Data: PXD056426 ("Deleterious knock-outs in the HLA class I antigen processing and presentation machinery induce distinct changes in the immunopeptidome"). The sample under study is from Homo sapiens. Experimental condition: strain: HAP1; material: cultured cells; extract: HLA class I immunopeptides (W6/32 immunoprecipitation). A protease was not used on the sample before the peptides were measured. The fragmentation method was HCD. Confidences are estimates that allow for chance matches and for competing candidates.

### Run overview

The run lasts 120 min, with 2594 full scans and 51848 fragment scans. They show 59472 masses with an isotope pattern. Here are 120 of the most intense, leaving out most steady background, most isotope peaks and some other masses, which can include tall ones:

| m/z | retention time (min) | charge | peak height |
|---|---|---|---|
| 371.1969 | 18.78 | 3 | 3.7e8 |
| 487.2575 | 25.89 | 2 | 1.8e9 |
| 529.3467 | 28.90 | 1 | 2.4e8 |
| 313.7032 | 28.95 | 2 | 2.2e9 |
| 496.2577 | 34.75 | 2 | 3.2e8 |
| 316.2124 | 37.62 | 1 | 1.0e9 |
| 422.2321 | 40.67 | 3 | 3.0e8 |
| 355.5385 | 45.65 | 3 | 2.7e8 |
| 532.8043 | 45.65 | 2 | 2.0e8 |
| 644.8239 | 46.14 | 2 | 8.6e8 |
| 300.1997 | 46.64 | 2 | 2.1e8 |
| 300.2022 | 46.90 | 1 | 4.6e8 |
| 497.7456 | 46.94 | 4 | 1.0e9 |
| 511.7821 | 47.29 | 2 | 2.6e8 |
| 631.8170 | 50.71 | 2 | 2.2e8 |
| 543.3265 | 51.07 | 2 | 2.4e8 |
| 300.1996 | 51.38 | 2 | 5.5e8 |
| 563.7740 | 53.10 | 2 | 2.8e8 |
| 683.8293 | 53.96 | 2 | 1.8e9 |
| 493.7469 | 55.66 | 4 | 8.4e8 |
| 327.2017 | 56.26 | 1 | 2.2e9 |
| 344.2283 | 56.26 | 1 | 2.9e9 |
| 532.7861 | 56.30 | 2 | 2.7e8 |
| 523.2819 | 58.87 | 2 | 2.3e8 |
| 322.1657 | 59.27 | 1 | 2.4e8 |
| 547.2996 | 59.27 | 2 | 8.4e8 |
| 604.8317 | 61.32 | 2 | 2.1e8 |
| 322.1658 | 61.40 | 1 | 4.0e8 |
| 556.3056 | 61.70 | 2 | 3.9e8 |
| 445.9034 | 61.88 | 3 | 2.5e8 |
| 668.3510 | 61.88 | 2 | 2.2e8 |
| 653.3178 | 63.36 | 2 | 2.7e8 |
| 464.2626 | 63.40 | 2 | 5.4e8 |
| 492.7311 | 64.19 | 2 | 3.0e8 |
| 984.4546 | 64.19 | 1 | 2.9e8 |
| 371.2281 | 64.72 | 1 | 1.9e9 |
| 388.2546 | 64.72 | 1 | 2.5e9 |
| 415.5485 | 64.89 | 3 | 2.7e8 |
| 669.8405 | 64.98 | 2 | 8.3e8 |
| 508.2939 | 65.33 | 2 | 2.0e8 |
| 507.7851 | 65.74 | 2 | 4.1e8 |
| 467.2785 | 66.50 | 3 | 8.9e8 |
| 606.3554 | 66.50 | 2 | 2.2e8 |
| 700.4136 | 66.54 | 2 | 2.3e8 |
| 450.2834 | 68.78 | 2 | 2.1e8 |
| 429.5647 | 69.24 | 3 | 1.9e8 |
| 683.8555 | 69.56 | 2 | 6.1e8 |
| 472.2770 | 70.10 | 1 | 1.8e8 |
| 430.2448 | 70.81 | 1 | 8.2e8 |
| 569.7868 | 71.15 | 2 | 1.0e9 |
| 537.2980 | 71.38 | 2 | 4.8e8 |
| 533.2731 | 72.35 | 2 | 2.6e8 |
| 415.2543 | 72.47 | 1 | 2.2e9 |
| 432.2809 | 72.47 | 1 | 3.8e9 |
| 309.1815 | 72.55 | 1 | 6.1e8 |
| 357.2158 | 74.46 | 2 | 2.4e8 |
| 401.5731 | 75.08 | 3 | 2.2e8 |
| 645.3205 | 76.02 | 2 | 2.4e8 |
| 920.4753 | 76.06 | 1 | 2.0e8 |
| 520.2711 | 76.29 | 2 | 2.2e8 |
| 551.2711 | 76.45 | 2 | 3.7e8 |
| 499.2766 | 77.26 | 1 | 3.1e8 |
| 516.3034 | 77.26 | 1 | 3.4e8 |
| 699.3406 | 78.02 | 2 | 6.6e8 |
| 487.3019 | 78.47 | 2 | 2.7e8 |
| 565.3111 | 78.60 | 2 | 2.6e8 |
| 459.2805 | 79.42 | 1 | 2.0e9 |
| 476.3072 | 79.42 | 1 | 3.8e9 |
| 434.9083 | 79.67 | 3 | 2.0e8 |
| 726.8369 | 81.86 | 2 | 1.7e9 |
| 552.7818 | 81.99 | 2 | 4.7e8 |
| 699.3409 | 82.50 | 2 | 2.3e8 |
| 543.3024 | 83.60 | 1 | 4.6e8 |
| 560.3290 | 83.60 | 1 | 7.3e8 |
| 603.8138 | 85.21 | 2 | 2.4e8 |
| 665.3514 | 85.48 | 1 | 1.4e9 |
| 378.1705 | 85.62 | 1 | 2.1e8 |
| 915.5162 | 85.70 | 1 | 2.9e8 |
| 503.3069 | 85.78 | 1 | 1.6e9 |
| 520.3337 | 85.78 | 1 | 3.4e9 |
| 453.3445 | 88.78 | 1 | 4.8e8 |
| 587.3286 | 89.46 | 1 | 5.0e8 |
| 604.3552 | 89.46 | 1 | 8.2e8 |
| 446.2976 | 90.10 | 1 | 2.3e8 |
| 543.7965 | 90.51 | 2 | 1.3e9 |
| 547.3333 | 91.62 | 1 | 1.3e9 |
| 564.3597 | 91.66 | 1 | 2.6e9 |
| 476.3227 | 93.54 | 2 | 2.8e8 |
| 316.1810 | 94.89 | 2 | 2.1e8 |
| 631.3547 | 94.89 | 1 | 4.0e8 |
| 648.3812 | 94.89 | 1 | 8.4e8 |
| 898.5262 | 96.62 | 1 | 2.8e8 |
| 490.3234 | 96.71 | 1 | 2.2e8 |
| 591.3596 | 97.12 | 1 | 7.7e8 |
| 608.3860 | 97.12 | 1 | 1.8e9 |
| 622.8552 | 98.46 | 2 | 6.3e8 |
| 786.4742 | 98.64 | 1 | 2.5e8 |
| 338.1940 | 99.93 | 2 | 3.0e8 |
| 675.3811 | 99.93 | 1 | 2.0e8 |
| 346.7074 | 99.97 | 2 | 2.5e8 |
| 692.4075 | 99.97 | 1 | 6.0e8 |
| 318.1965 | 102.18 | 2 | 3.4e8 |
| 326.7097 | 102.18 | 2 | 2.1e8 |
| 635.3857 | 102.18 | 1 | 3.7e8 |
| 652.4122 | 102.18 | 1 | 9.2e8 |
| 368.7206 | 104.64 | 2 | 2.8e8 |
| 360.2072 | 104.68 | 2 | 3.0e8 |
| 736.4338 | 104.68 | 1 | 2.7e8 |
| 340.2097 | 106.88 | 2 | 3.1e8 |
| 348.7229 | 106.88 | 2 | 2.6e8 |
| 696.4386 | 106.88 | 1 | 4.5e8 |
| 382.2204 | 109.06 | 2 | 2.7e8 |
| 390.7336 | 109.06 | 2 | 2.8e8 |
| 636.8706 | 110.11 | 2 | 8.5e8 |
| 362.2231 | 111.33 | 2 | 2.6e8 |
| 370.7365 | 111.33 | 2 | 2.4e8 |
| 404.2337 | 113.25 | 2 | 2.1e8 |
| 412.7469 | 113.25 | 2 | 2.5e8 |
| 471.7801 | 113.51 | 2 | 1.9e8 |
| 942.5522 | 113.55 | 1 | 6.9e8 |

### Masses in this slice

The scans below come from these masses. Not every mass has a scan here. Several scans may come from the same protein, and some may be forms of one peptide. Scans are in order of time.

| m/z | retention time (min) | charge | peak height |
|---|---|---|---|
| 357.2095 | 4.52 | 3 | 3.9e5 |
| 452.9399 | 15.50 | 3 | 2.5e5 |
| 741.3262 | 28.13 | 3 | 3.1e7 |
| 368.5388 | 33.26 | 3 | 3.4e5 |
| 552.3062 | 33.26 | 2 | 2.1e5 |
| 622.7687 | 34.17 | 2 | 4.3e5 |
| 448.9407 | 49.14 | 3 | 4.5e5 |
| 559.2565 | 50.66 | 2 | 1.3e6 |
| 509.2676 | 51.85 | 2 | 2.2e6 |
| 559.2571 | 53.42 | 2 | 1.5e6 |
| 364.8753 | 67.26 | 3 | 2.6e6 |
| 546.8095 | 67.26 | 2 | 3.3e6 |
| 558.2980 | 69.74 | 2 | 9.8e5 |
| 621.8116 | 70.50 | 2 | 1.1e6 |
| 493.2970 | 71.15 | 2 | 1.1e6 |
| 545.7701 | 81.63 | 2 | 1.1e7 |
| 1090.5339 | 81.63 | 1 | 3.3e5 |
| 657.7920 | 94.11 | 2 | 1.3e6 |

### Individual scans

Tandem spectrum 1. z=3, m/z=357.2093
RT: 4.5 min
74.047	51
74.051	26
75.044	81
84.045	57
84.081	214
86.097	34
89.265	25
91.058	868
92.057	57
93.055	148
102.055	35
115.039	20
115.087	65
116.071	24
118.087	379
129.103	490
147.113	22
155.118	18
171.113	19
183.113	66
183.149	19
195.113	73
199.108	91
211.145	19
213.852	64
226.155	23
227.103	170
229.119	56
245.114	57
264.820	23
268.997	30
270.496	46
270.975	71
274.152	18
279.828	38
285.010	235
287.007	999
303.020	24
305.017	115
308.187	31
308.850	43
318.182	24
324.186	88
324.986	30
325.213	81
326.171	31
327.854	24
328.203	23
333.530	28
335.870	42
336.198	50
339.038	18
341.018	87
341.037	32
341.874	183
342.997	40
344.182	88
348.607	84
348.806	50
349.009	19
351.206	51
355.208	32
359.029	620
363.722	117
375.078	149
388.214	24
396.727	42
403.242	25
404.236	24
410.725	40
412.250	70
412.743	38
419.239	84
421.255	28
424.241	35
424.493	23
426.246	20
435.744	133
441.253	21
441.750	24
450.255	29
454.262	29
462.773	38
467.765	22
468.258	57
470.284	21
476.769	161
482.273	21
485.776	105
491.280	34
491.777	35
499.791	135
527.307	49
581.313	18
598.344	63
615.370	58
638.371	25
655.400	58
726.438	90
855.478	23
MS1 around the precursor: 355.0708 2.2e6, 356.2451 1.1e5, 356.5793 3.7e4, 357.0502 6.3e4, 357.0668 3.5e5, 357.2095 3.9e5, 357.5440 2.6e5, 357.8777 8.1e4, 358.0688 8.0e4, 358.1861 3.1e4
Peak assignments: {"y1": 118.087, "immonium K-NH3": 84.081, "b8++": 476.769, "y8++": 499.791, "y7++": 435.744, "b6++": 363.722, "b6": 726.438, "y3": 344.182, "b7++": 412.250, "b2-NH3": 183.113, "b5": 598.344, "immonium E-H2O": 84.045, "b8-NH3++": 468.258, "y2-H2O": 229.119, "prec-H2O+++": 351.206, "immonium E": 102.055, "y8-NH3++ isotope": 491.777, "y8-NH3++": 491.280, "b6-NH3++": 355.208, "y3-H2O": 326.171, "y4-H2O": 454.262, "y8+++": 333.530, "b7-H2O++": 403.242, "b8-H2O++": 467.765, "b4": 470.284, "b5-NH3": 581.313}
Leading candidate: AKRNQKPEV
Conf.: 0.99
Protein: Large ribosomal subunit protein eL24 (RPL24, P83731)

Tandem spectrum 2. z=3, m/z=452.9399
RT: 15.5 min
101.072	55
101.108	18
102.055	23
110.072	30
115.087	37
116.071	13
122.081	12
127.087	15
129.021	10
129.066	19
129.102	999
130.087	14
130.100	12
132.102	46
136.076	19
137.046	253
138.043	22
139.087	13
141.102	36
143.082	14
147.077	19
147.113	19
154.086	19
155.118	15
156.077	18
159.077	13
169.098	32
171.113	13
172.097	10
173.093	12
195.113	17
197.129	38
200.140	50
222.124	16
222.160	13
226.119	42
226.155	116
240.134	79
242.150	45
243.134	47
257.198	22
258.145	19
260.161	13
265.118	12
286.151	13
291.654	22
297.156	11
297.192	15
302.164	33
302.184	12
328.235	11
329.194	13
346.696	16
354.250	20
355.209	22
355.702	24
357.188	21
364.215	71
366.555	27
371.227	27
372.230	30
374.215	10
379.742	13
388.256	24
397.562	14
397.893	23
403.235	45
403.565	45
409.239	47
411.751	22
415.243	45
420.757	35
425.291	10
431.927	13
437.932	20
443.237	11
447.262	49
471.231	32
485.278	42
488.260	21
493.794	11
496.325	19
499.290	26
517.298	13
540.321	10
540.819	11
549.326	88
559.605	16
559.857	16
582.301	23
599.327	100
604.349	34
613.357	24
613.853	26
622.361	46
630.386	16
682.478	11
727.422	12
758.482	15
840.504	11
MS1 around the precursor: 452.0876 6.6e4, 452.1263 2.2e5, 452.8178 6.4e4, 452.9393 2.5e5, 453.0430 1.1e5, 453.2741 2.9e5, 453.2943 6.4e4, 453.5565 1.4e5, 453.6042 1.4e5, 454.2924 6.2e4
Peak assignments: {"b5": 599.327, "b9++": 549.326, "b6++": 364.215, "immonium Q": 101.072, "prec-NH3+++": 447.262, "y2-NH3": 243.134, "y1": 132.102, "y2-H2O": 242.150, "b8++": 485.278, "b7++": 420.757, "b10-H2O++": 604.349, "b4": 471.231, "y3-NH3": 371.227, "b10++ isotope": 613.853, "y4-H2O": 499.290, "b10++": 613.357, "b6-NH3++": 355.702, "y3": 388.256, "b5-NH3": 582.301, "immonium E": 102.055, "b7-H2O++": 411.751, "b5-NH3++": 291.654, "b6-H2O++": 355.209, "b3": 357.188, "immonium K": 101.108, "y5": 630.386, "y6": 758.482, "y2": 260.161, "y6++": 379.742, "y4": 517.298, "b2": 286.151, "a3": 329.194, "b6": 727.422, "b9-H2O++ isotope": 540.819, "a4": 443.237, "b7": 840.504, "b9-H2O++": 540.321}
Leading candidate: REANKKIEKQL
Conf.: 0.99
Protein: Guanine nucleotide-binding protein G(s) subunit alpha isoforms short (GNAS, P63092) (or a close relative)

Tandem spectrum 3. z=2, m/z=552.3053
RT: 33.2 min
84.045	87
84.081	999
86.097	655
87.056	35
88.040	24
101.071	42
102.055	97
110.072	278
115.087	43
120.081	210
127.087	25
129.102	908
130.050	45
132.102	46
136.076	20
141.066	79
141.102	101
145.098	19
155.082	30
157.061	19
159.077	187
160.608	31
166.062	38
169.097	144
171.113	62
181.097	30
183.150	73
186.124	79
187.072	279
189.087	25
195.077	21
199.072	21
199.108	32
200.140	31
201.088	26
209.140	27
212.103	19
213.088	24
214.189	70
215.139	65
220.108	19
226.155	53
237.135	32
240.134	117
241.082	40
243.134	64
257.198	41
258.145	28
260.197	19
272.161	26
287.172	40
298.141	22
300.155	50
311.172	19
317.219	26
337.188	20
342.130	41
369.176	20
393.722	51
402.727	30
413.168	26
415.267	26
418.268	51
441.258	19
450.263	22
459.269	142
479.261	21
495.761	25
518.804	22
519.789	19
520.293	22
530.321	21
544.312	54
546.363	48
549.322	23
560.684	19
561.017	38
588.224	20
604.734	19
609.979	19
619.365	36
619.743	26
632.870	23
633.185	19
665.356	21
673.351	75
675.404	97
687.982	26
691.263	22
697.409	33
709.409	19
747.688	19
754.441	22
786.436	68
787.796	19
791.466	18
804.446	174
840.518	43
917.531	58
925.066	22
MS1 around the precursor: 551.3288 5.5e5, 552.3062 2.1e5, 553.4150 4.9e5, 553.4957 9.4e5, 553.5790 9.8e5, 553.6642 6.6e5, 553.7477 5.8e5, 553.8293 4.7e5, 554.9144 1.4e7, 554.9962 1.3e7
Peak assignments: {"immonium K-NH3": 84.081, "immonium L/I": 86.097, "b2": 187.072, "a2": 159.077, "y7": 804.446, "y8++": 459.269, "immonium E": 102.055, "y6": 675.404, "immonium E-H2O": 84.045, "y7-H2O": 786.436, "y8": 917.531, "y4": 418.268, "y7-H2O++": 393.722, "b3": 300.155, "y5": 546.363, "y1": 132.102, "int(KTG)": 287.172, "y7++": 402.727, "int(KTGK)": 415.267, "a3": 272.161, "y3": 317.219, "y8-H2O++": 450.263, "y2": 260.197}
Leading candidate: GEIEEKTGKL
Conf.: 0.99
Protein: Inositol hexakisphosphate and diphosphoinositol-pentakisphosphate kinase 1 (PPIP5K1, Q6PFW1)

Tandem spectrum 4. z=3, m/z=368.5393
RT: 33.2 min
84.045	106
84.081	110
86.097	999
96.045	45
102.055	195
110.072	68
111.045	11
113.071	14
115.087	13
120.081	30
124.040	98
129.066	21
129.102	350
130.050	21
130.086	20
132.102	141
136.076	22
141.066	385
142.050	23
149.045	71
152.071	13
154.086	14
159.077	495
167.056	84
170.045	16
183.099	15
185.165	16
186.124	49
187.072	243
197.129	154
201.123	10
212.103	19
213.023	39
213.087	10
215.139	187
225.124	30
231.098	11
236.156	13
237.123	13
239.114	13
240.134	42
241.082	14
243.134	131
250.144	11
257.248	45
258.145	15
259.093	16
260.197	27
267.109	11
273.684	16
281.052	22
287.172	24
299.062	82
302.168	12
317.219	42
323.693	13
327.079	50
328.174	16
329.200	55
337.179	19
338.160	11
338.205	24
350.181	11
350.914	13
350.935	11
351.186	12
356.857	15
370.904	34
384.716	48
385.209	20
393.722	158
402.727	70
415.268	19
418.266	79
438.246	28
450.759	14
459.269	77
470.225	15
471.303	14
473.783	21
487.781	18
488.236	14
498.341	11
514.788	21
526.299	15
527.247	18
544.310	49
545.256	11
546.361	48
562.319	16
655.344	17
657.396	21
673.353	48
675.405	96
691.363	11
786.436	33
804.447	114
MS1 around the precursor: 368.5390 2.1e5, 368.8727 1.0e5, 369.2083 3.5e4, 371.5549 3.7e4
Same neutral mass as scan 3, in a different charge state and at about the same time. Recurring here: that scan's y2, y3, y4, y5, y6, y7, y7++ and y8++.
Peak assignments: {"immonium L/I": 86.097, "a2": 159.077, "b2": 187.072, "immonium E": 102.055, "int(EI-CO)": 215.139, "y7-H2O++": 393.722, "y1": 132.102, "int(EI)": 243.134, "y7": 804.447, "immonium K-NH3": 84.081, "immonium E-H2O": 84.045, "y6": 675.405, "y4": 418.266, "y8++": 459.269, "y7++": 402.727, "y6-H2O++": 329.200, "int(GK)": 186.124, "y5": 546.361, "int(EK-H2O)": 240.134, "y3": 317.219, "y7-H2O": 786.436, "int(EI-H2O)": 225.124, "y2": 260.197, "int(KTG)": 287.172, "y6++": 338.205, "y9-H2O++": 514.788, "y6-H2O": 657.396, "int(KTGK)": 415.268, "int(EE)": 259.093, "y5++": 273.684, "int(EK)": 258.145, "int(EE-H2O)": 241.082, "int(EEKT)": 488.236, "y8-NH3++": 450.759, "int(EE-CO)": 231.098, "y4-NH3++": 201.123}
Leading candidate: GEIEEKTGKL
Conf.: 0.99
Protein: Inositol hexakisphosphate and diphosphoinositol-pentakisphosphate kinase 1 (PPIP5K1, Q6PFW1)

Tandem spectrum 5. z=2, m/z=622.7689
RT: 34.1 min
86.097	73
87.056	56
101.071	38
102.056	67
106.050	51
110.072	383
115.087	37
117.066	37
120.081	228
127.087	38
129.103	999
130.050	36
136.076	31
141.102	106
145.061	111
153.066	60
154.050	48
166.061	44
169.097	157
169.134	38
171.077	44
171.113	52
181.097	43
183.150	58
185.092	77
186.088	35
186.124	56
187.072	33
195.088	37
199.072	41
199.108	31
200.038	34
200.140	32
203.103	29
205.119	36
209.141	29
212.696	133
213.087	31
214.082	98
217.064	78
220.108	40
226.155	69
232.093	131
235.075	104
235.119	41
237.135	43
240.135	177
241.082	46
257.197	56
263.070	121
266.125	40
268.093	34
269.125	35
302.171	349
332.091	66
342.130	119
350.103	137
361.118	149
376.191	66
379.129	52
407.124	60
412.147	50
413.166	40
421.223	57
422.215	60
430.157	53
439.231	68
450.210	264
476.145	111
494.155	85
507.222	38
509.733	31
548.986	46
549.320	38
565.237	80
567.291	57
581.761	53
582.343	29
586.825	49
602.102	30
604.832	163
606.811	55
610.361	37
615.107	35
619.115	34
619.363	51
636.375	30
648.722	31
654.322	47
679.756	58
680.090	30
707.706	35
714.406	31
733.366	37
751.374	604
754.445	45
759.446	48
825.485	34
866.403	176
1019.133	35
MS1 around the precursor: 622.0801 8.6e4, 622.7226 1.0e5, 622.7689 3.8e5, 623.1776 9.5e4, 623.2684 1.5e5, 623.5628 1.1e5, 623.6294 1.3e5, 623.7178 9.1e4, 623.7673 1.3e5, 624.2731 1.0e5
Peak assignments: {"y8": 751.374, "immonium H": 110.072, "y3": 302.171, "int(PSGAH)": 450.210, "y9": 866.403, "b4-H2O": 361.118, "int(SM(ox)D)": 350.103, "b3": 232.093, "b2": 145.061, "b5-H2O": 476.145, "b3-H2O": 214.082, "b5": 494.155, "y4": 439.231, "y8++": 376.191, "int(SM(ox)D-H2O)": 332.091, "int(GSM(ox)D)": 407.124, "y6": 567.291, "y4-H2O": 421.223, "b5-CH4SO": 430.157, "b4": 379.129, "y7": 654.322, "int(GAH)": 266.125, "y10++": 507.222, "a2": 117.066, "y8-H2O": 733.366, "y2": 205.119}
Leading candidate: SGSM(ox)DPSGAHPSV
Conf.: 0.99
Protein: KH domain-containing, RNA-binding, signal transduction-associated protein 1 (KHDRBS1, Q07666)

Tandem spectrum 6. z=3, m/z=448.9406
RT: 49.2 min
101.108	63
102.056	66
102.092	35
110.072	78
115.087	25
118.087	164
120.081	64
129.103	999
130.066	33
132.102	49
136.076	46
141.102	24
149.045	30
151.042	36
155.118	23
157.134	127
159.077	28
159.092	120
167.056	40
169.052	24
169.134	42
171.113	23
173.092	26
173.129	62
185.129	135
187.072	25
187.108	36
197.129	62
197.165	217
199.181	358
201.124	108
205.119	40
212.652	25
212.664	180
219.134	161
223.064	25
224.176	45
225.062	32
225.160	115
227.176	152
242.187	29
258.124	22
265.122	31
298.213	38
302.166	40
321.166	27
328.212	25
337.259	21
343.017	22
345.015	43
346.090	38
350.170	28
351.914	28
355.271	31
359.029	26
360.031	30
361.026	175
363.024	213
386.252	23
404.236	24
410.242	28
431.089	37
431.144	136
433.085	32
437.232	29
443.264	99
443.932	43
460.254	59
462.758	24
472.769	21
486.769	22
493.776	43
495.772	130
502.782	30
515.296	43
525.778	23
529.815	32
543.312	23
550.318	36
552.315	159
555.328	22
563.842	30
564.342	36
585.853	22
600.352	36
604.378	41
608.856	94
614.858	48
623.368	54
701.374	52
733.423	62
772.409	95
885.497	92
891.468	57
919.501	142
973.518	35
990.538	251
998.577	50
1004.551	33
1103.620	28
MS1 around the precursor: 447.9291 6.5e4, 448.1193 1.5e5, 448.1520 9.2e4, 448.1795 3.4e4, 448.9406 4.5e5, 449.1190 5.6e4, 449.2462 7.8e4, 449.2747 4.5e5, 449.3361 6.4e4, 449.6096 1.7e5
Peak assignments: {"y8": 990.538, "y1": 118.087, "y2": 219.134, "y9++": 552.315, "y7": 919.501, "y8++": 495.772, "immonium W": 159.092, "b2-NH3": 225.160, "y2-H2O": 201.124, "prec-NH3+++": 443.264, "y10++": 608.856, "immonium E": 102.056, "a1": 101.108, "y6": 733.423, "y7++": 460.254, "b8": 998.577, "b2-H2O": 224.176, "int(ERTK)": 515.296, "b3-H2O++": 169.134, "y5": 604.378, "int(LIA)": 298.213, "b9++ isotope": 564.342, "y8-NH3": 973.518, "b3": 355.271, "b9++": 563.842, "b2": 242.187, "y9": 1103.620, "int(RTK)": 386.252, "y9-H2O++": 543.312, "b9-NH3++": 555.328, "y8-H2O++": 486.769, "b3-H2O": 337.259}
Leading candidate: KLIAWERTKTV
Conf.: 0.99
Protein: Serine/threonine-protein kinase RIO2 (RIOK2, Q9BVS4)

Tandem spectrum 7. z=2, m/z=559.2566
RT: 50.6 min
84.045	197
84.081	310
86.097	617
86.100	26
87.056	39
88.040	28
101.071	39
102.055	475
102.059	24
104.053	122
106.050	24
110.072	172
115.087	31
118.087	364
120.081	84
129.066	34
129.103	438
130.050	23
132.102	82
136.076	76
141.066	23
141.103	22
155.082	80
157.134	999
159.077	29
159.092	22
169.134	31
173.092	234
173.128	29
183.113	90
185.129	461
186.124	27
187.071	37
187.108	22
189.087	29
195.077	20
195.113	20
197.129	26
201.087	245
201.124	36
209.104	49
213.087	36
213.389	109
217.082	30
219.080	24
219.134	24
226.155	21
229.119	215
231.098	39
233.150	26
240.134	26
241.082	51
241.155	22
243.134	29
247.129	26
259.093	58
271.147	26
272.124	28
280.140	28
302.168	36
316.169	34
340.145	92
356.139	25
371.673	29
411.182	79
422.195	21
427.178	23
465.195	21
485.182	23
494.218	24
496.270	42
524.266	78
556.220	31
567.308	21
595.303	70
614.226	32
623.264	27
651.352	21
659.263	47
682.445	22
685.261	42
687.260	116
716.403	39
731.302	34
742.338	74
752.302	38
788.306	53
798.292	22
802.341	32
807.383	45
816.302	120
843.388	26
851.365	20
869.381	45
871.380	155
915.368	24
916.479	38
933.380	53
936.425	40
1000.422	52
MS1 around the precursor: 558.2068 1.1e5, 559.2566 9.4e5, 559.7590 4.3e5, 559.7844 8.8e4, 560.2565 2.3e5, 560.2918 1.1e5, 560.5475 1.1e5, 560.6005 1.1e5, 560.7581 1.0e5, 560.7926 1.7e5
Peak assignments: {"a2": 157.134, "immonium L/I": 86.097, "immonium E": 102.055, "b2": 185.129, "y1": 118.087, "y2-H2O": 229.119, "immonium E-H2O": 84.045, "immonium H": 110.072, "b8": 871.380, "immonium M": 104.053, "int(MAH)": 340.145, "int(MAHA)": 411.182, "b5": 524.266, "b7": 742.338, "b6": 595.303, "int(EE)": 259.093, "y8": 933.380, "b9": 1000.422, "int(EE-H2O)": 241.082, "int(AH)": 209.104, "b8-CH4SO": 807.383, "y8-CH4SO": 869.381, "a5": 496.270, "b9-CH4SO": 936.425, "int(EE-CO)": 231.098, "b3": 316.169, "y6": 731.302, "y7": 802.341, "b7++": 371.673, "int(AHA)": 280.140, "y2": 247.129, "a8": 843.388, "int(HAM(ox))": 356.139, "y8-H2O": 915.368, "int(AM(ox))": 219.080, "int(AHAM(ox))": 427.178, "int(HAM(ox)E)": 485.182, "a6": 567.308}
Leading candidate: ALMAHAM(ox)EEV
Conf.: 0.99
Protein: KH domain-containing, RNA-binding, signal transduction-associated protein 1 (KHDRBS1, Q07666)

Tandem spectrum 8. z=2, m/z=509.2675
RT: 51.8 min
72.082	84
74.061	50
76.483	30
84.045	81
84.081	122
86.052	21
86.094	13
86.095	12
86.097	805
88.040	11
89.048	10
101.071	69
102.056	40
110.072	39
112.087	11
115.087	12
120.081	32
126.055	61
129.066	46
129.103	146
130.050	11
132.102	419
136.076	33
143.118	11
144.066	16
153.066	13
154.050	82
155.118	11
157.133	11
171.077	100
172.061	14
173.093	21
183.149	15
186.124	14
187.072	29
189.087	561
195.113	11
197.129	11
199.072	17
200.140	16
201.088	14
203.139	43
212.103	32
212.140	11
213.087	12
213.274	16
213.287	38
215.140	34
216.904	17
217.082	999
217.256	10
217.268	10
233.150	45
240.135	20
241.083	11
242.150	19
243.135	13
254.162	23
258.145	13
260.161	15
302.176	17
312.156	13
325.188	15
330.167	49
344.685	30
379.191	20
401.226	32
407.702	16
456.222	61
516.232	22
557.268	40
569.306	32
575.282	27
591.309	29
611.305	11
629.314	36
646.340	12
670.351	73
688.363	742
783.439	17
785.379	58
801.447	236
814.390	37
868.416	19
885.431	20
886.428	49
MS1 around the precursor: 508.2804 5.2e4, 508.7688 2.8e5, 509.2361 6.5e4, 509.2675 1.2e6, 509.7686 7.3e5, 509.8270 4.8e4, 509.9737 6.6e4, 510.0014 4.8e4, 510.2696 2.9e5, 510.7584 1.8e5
Peak assignments: {"b2": 217.082, "immonium L/I": 86.097, "y6": 688.363, "a2": 189.087, "y1": 132.102, "y7": 801.447, "immonium E-H2O": 84.045, "b6": 670.351, "int(PRSD)": 456.222, "b7": 785.379, "immonium T": 74.061, "b8": 886.428, "b3": 330.167, "y2": 233.150, "int(PRSDT)": 557.268, "immonium E": 102.056, "y2-H2O": 215.140, "y7++": 401.226, "y6++": 344.685, "y5": 591.309, "int(PR)": 254.162, "b8-H2O": 868.416, "b2-H2O": 199.072, "y7-H2O": 783.439, "int(EL)": 243.135, "b3-H2O": 312.156, "immonium D": 88.040, "immonium R-NH3": 112.087}
Leading candidate: SELPRSDTL
Conf.: 0.99
Protein: Rho GTPase-activating protein 32 (ARHGAP32, A7KAX9)

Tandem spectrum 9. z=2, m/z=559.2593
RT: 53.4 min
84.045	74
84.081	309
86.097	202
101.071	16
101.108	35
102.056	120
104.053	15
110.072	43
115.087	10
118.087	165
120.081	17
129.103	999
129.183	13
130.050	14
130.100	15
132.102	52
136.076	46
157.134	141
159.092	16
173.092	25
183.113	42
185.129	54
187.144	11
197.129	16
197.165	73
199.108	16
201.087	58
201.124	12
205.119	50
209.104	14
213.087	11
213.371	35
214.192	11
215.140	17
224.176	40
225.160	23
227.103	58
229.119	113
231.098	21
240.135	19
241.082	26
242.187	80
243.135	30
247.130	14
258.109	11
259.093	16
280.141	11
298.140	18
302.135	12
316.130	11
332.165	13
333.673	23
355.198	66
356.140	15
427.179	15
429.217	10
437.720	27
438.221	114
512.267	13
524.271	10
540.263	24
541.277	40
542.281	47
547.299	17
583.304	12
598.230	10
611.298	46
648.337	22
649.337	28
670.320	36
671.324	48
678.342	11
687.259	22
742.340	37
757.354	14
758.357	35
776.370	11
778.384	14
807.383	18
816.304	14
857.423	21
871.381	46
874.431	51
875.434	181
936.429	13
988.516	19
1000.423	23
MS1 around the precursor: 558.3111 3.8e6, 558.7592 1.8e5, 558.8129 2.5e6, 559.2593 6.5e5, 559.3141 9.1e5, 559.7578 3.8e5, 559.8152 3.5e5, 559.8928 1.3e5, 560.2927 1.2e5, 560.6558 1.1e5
The same precursor as scan 7, but 3 min later. A modification may sit on another residue here, which would move the fragments between the two sites. Recurring here: scan 7's b2, b7, b8, b9, y1 and y2.
Peak assignments: {"immonium L/I": 86.097, "y1": 118.087, "a2": 157.134, "immonium E": 102.056, "y2-H2O": 229.119, "immonium E-H2O": 84.045, "b2": 185.129, "b6": 611.298, "b8": 871.381, "immonium H": 110.072, "b7": 742.340, "b5": 540.263, "b9": 1000.423, "b8-CH4SO": 807.383, "b6-CH4SO": 547.299, "int(M(ox)AHA)": 427.179, "int(M(ox)AH)": 356.140, "immonium M": 104.053, "y2": 247.130, "a5": 512.267, "b9-CH4SO": 936.429, "b3": 332.165, "a6": 583.304, "int(AHA)": 280.141, "b7-CH4SO": 678.342}
Leading candidate: ALM(ox)AHAMEEV
Conf.: 0.99
Protein: KH domain-containing, RNA-binding, signal transduction-associated protein 1 (KHDRBS1, Q07666)

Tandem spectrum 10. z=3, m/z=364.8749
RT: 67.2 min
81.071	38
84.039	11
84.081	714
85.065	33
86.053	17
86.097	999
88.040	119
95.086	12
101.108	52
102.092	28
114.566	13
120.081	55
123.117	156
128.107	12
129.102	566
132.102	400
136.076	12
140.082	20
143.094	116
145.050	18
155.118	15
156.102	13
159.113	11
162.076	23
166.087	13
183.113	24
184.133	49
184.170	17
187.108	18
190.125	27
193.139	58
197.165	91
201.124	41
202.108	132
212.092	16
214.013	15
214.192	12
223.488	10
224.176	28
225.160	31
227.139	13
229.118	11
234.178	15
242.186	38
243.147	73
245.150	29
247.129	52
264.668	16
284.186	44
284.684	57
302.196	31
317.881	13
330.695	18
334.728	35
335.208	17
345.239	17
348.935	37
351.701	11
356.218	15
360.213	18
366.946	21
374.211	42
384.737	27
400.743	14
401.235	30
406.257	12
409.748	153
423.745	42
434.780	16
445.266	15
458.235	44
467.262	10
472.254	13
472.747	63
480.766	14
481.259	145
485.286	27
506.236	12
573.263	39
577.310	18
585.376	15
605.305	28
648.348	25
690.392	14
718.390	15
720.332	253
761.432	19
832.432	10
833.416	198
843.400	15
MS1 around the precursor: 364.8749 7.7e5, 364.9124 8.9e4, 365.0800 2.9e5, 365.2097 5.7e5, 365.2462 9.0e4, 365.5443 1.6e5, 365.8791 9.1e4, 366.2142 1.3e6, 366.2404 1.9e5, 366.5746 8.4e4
Peak assignments: {"immonium L/I": 86.097, "immonium K-NH3": 84.081, "y1": 132.102, "y7-H2O": 833.416, "b8++": 481.259, "immonium D": 88.040, "b8-NH3++": 472.747, "immonium F": 120.081, "y2": 247.129, "a1": 101.108, "int(DRSV)": 458.235, "b7++": 423.745, "b6++": 374.211, "b2": 242.186, "b2-NH3": 225.160, "b2-H2O": 224.176, "b5++": 330.695, "b8-H2O++": 472.254, "int(FDRS)": 506.236, "a2": 214.192, "y2-H2O": 229.118}
Leading candidate: KLFDRSVDL
Conf.: 0.99
Protein: Protein lin-37 homolog (LIN37, Q96GY3)

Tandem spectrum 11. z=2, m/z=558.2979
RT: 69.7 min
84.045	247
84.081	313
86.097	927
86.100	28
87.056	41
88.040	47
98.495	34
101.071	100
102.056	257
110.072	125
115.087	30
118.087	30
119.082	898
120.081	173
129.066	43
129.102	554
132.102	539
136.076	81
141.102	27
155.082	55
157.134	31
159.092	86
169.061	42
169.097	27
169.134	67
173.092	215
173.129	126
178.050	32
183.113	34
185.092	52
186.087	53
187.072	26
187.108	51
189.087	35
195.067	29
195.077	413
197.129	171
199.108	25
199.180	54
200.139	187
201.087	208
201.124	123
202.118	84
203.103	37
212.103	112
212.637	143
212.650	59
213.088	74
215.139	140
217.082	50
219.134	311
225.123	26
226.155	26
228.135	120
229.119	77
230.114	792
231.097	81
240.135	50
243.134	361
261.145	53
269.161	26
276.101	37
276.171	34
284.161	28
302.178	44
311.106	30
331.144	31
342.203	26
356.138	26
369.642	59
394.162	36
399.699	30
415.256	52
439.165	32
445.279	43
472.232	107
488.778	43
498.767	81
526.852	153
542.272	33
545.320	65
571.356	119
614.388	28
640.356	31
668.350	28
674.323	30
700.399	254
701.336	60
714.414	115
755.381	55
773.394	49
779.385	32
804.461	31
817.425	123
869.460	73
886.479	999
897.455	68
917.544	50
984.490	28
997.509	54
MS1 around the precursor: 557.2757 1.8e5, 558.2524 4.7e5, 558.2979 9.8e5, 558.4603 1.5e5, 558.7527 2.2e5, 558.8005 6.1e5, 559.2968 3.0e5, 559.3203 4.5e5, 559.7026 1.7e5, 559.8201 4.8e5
Peak assignments: {"y7": 886.479, "immonium L/I": 86.097, "b2": 230.114, "y1": 132.102, "y2": 219.134, "immonium E": 102.056, "y6": 700.399, "immonium E-H2O": 84.045, "y2-H2O": 201.124, "y5": 571.356, "b2-H2O": 212.103, "int(WER)": 472.232, "immonium Q": 101.071, "immonium W": 159.092, "a2": 202.118, "y8-H2O++": 498.767, "b2-NH3": 213.088, "y7-NH3": 869.460, "b7": 897.455, "b5": 701.336, "y8-NH3": 997.509, "y4": 415.256, "b6++": 399.699, "int(PVS)": 284.161, "b8": 984.490}
Leading candidate: TQWERPVSI
Conf.: 0.99
Protein: Amyloid beta precursor protein binding family B member 2 (APBB2, Q92870)

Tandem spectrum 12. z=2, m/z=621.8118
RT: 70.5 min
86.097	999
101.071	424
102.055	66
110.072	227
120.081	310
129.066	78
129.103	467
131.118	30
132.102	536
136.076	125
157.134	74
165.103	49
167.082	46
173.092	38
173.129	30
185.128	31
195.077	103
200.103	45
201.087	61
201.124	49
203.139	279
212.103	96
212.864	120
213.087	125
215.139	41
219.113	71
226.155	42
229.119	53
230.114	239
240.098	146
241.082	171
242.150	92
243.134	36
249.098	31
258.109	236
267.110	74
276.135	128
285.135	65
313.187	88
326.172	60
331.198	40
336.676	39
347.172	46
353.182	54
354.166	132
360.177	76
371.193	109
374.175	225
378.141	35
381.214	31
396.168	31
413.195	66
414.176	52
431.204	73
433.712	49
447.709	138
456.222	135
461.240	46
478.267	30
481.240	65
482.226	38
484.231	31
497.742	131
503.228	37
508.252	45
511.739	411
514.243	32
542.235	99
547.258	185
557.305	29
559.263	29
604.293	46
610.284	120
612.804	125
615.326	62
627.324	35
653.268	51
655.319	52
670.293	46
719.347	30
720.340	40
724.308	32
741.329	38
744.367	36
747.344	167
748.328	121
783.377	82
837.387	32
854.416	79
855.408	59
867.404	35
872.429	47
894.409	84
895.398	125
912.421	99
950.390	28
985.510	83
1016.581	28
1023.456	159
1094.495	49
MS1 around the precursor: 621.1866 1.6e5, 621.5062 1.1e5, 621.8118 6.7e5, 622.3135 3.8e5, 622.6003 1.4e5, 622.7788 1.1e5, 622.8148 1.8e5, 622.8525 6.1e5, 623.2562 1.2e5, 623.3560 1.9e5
Peak assignments: {"immonium L/I": 86.097, "y1": 132.102, "a1": 101.071, "b8-H2O++": 511.739, "immonium F": 120.081, "y2": 203.139, "a2": 230.114, "b2": 258.109, "immonium H": 110.072, "b6-H2O++": 374.175, "b9-H2O++": 547.258, "b2-NH3": 241.082, "b6-H2O": 747.344, "b8-NH3": 1023.456, "b2-H2O": 240.098, "b7-H2O++": 447.709, "b3-NH3": 354.166, "int(FQ)": 276.135, "b7-NH3": 895.398, "prec-H2O++": 612.804, "b6-NH3": 748.328, "b5-H2O": 610.284, "b3": 371.193, "b7": 912.421, "int(QEHF)": 542.235, "int(LQ)": 242.150, "y3-H2O": 313.187, "b7-H2O": 894.409, "y8": 985.510, "y7-H2O": 854.416, "int(EH)": 267.110, "immonium E": 102.055, "int(HFQ)": 413.195, "int(HF)": 285.135, "b4-H2O": 481.240, "y5": 615.326, "y7-NH3": 855.408, "b3-H2O": 353.182, "int(EHF)": 414.176, "b9-NH3": 1094.495, "y7": 872.429, "int(FQA)": 347.172, "y4-NH3": 461.240, "int(QA)": 200.103, "int(LQEH)": 508.252, "int(EL-CO)": 215.139, "y3": 331.198, "b4-NH3": 482.226, "y6": 744.367, "int(EL)": 243.134, "int(HFQA)": 484.231, "y2-H2O": 185.128, "int(EH-H2O)": 249.098, "int(EHF-H2O)": 396.168, "y4": 478.267}
Leading candidate: QELQEHFQAL
Conf.: 0.99
Protein: Heat shock factor-binding protein 1-like protein 1 (HSBP1L1, C9JCN9)

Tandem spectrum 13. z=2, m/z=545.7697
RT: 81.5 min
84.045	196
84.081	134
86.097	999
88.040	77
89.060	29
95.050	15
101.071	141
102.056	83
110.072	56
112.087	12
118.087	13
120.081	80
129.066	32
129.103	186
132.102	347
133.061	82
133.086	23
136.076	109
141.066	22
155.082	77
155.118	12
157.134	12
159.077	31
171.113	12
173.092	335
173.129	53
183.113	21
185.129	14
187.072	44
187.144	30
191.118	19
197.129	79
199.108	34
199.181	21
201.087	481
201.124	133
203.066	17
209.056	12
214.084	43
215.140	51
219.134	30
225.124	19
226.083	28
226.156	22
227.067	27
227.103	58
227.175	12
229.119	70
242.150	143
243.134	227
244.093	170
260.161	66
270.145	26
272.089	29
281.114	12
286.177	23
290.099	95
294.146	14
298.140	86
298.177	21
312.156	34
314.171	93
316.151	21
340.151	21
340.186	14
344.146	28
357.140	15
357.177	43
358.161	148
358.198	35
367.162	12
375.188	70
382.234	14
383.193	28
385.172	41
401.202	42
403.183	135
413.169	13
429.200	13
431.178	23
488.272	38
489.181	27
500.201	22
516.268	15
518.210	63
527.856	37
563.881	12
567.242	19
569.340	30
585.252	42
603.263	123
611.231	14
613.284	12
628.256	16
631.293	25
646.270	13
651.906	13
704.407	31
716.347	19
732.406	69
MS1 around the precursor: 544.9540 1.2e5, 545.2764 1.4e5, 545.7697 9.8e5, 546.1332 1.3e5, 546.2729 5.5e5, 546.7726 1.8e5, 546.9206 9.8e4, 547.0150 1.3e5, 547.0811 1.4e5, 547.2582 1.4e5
Peak assignments: {"immonium L/I": 86.097, "b2": 201.087, "y1": 132.102, "a2": 173.092, "y2-NH3": 243.134, "immonium E-H2O": 84.045, "int(DQ)": 244.093, "y3-NH3": 358.161, "y2-H2O": 242.150, "immonium Q": 101.071, "int(ISSD)": 403.183, "int(IS)": 201.124, "b6": 603.263, "int(SSD)": 290.099, "b3": 314.171, "int(SDI-H2O)": 298.140, "immonium E": 102.056, "immonium D": 88.040, "int(DI)": 229.119, "y3": 375.188, "y2": 260.161, "int(IS-CO)": 173.129, "y3-H2O": 357.177, "b4": 401.202, "b6-H2O": 585.252, "y4": 488.272, "int(SSD-H2O)": 272.089, "b4-H2O": 383.193, "int(DID)": 344.146, "int(SDID)": 431.178, "a3": 286.177, "int(IS-H2O)": 183.113, "int(SDI)": 316.151, "b7": 716.347, "int(SD)": 203.066}
Leading candidate: AEISSDIDQL
Conf.: 0.99
Protein: Peroxisome proliferator-activated receptor gamma (PPARG, P37231)

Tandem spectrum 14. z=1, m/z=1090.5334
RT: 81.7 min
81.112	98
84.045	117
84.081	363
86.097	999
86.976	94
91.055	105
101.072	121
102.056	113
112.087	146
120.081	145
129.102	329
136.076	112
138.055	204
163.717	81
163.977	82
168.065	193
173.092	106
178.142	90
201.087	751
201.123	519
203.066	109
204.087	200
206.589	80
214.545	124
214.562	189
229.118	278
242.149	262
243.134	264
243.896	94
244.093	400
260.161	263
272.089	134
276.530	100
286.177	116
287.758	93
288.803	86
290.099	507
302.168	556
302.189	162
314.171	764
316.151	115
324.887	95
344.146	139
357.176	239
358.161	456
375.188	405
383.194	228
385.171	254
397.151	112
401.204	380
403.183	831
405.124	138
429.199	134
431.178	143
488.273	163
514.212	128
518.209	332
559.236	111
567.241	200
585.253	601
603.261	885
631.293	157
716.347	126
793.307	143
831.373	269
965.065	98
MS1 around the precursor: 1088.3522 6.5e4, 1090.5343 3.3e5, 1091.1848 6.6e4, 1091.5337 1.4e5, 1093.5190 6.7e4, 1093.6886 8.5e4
The same neutral mass as scan 13, in a different charge state and at about the same time. Shared peaks include scan 13's b2, b3, b4, b6, b7, y2, y3 and y4.
Peak assignments: {"immonium L/I": 86.097, "b6": 603.261, "int(ISSD)": 403.183, "b3": 314.171, "b2": 201.087, "b6-H2O": 585.253, "int(SSD)": 290.099, "y3": 375.188, "b4": 401.204, "b8": 831.373, "y2": 260.161, "y2-H2O": 242.149, "y3-H2O": 357.176, "y4": 488.273, "int(SDID)": 431.178, "int(DID)": 344.146, "int(SSD-H2O)": 272.089, "b7": 716.347, "immonium Q": 101.072, "immonium E-H2O": 84.045, "a3": 286.177, "int(SDI)": 316.151, "immonium E": 102.056, "a2": 173.092}
Leading candidate: AEISSDIDQL
Conf.: 0.99
Protein: Peroxisome proliferator-activated receptor gamma (PPARG, P37231)

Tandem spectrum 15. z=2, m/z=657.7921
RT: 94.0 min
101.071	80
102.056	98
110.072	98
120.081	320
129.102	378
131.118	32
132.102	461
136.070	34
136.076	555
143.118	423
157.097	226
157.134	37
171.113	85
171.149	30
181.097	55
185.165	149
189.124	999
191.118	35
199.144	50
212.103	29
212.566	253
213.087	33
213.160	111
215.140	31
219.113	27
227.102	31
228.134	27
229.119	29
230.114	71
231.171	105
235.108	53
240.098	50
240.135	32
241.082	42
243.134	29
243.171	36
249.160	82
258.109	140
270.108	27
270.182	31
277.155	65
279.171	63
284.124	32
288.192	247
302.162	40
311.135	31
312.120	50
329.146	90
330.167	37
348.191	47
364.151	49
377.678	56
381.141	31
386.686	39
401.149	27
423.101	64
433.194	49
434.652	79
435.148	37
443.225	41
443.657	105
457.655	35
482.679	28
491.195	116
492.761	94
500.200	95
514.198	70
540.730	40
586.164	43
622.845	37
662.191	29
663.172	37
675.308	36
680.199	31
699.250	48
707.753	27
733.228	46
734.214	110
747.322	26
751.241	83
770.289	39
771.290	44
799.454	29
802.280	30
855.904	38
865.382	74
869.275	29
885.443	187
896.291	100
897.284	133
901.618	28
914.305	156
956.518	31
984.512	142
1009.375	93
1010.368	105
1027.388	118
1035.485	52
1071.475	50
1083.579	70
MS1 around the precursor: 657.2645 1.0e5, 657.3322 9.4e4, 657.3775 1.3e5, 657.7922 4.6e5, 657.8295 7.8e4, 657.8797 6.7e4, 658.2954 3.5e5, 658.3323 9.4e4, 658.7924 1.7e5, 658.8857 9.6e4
Peak assignments: -
Leading candidate: unassigned

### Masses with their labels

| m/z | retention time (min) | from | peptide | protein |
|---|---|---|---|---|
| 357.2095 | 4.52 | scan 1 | AKRNQKPEV | RPL24 |
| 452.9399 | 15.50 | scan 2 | REANKKIEKQL | GNAS (or a close relative) |
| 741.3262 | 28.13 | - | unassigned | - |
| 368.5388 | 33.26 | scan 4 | GEIEEKTGKL | PPIP5K1 |
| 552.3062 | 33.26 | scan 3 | GEIEEKTGKL | PPIP5K1 |
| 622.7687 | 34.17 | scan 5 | SGSM(ox)DPSGAHPSV | KHDRBS1 |
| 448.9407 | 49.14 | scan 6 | KLIAWERTKTV | RIOK2 |
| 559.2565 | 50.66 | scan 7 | ALMAHAM(ox)EEV | KHDRBS1 |
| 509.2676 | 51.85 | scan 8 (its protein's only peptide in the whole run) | SELPRSDTL | ARHGAP32 (rests on one peptide) |
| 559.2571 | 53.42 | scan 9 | ALM(ox)AHAMEEV | KHDRBS1 |
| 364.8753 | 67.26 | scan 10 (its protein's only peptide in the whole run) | KLFDRSVDL | LIN37 (rests on one peptide) |
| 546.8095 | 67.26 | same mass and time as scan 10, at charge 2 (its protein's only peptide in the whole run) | KLFDRSVDL | LIN37 (rests on one peptide) |
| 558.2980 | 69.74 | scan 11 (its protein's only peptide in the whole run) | TQWERPVSI | APBB2 (rests on one peptide) |
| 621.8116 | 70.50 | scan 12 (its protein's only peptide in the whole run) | QELQEHFQAL | HSBP1L1 (rests on one peptide) |
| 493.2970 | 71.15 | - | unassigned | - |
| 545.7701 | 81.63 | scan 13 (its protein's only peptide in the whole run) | AEISSDIDQL | PPARG (rests on one peptide) |
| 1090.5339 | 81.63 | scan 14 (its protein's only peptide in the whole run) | AEISSDIDQL | PPARG (rests on one peptide) |
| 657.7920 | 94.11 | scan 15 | unassigned | - |

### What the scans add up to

- Scans 5, 7 and 9: 2 peptides of KH domain-containing, RNA-binding, signal transduction-associated protein 1 (KHDRBS1, Q07666). These scans cover residues 18-30 and 242-251 of its 443 residues.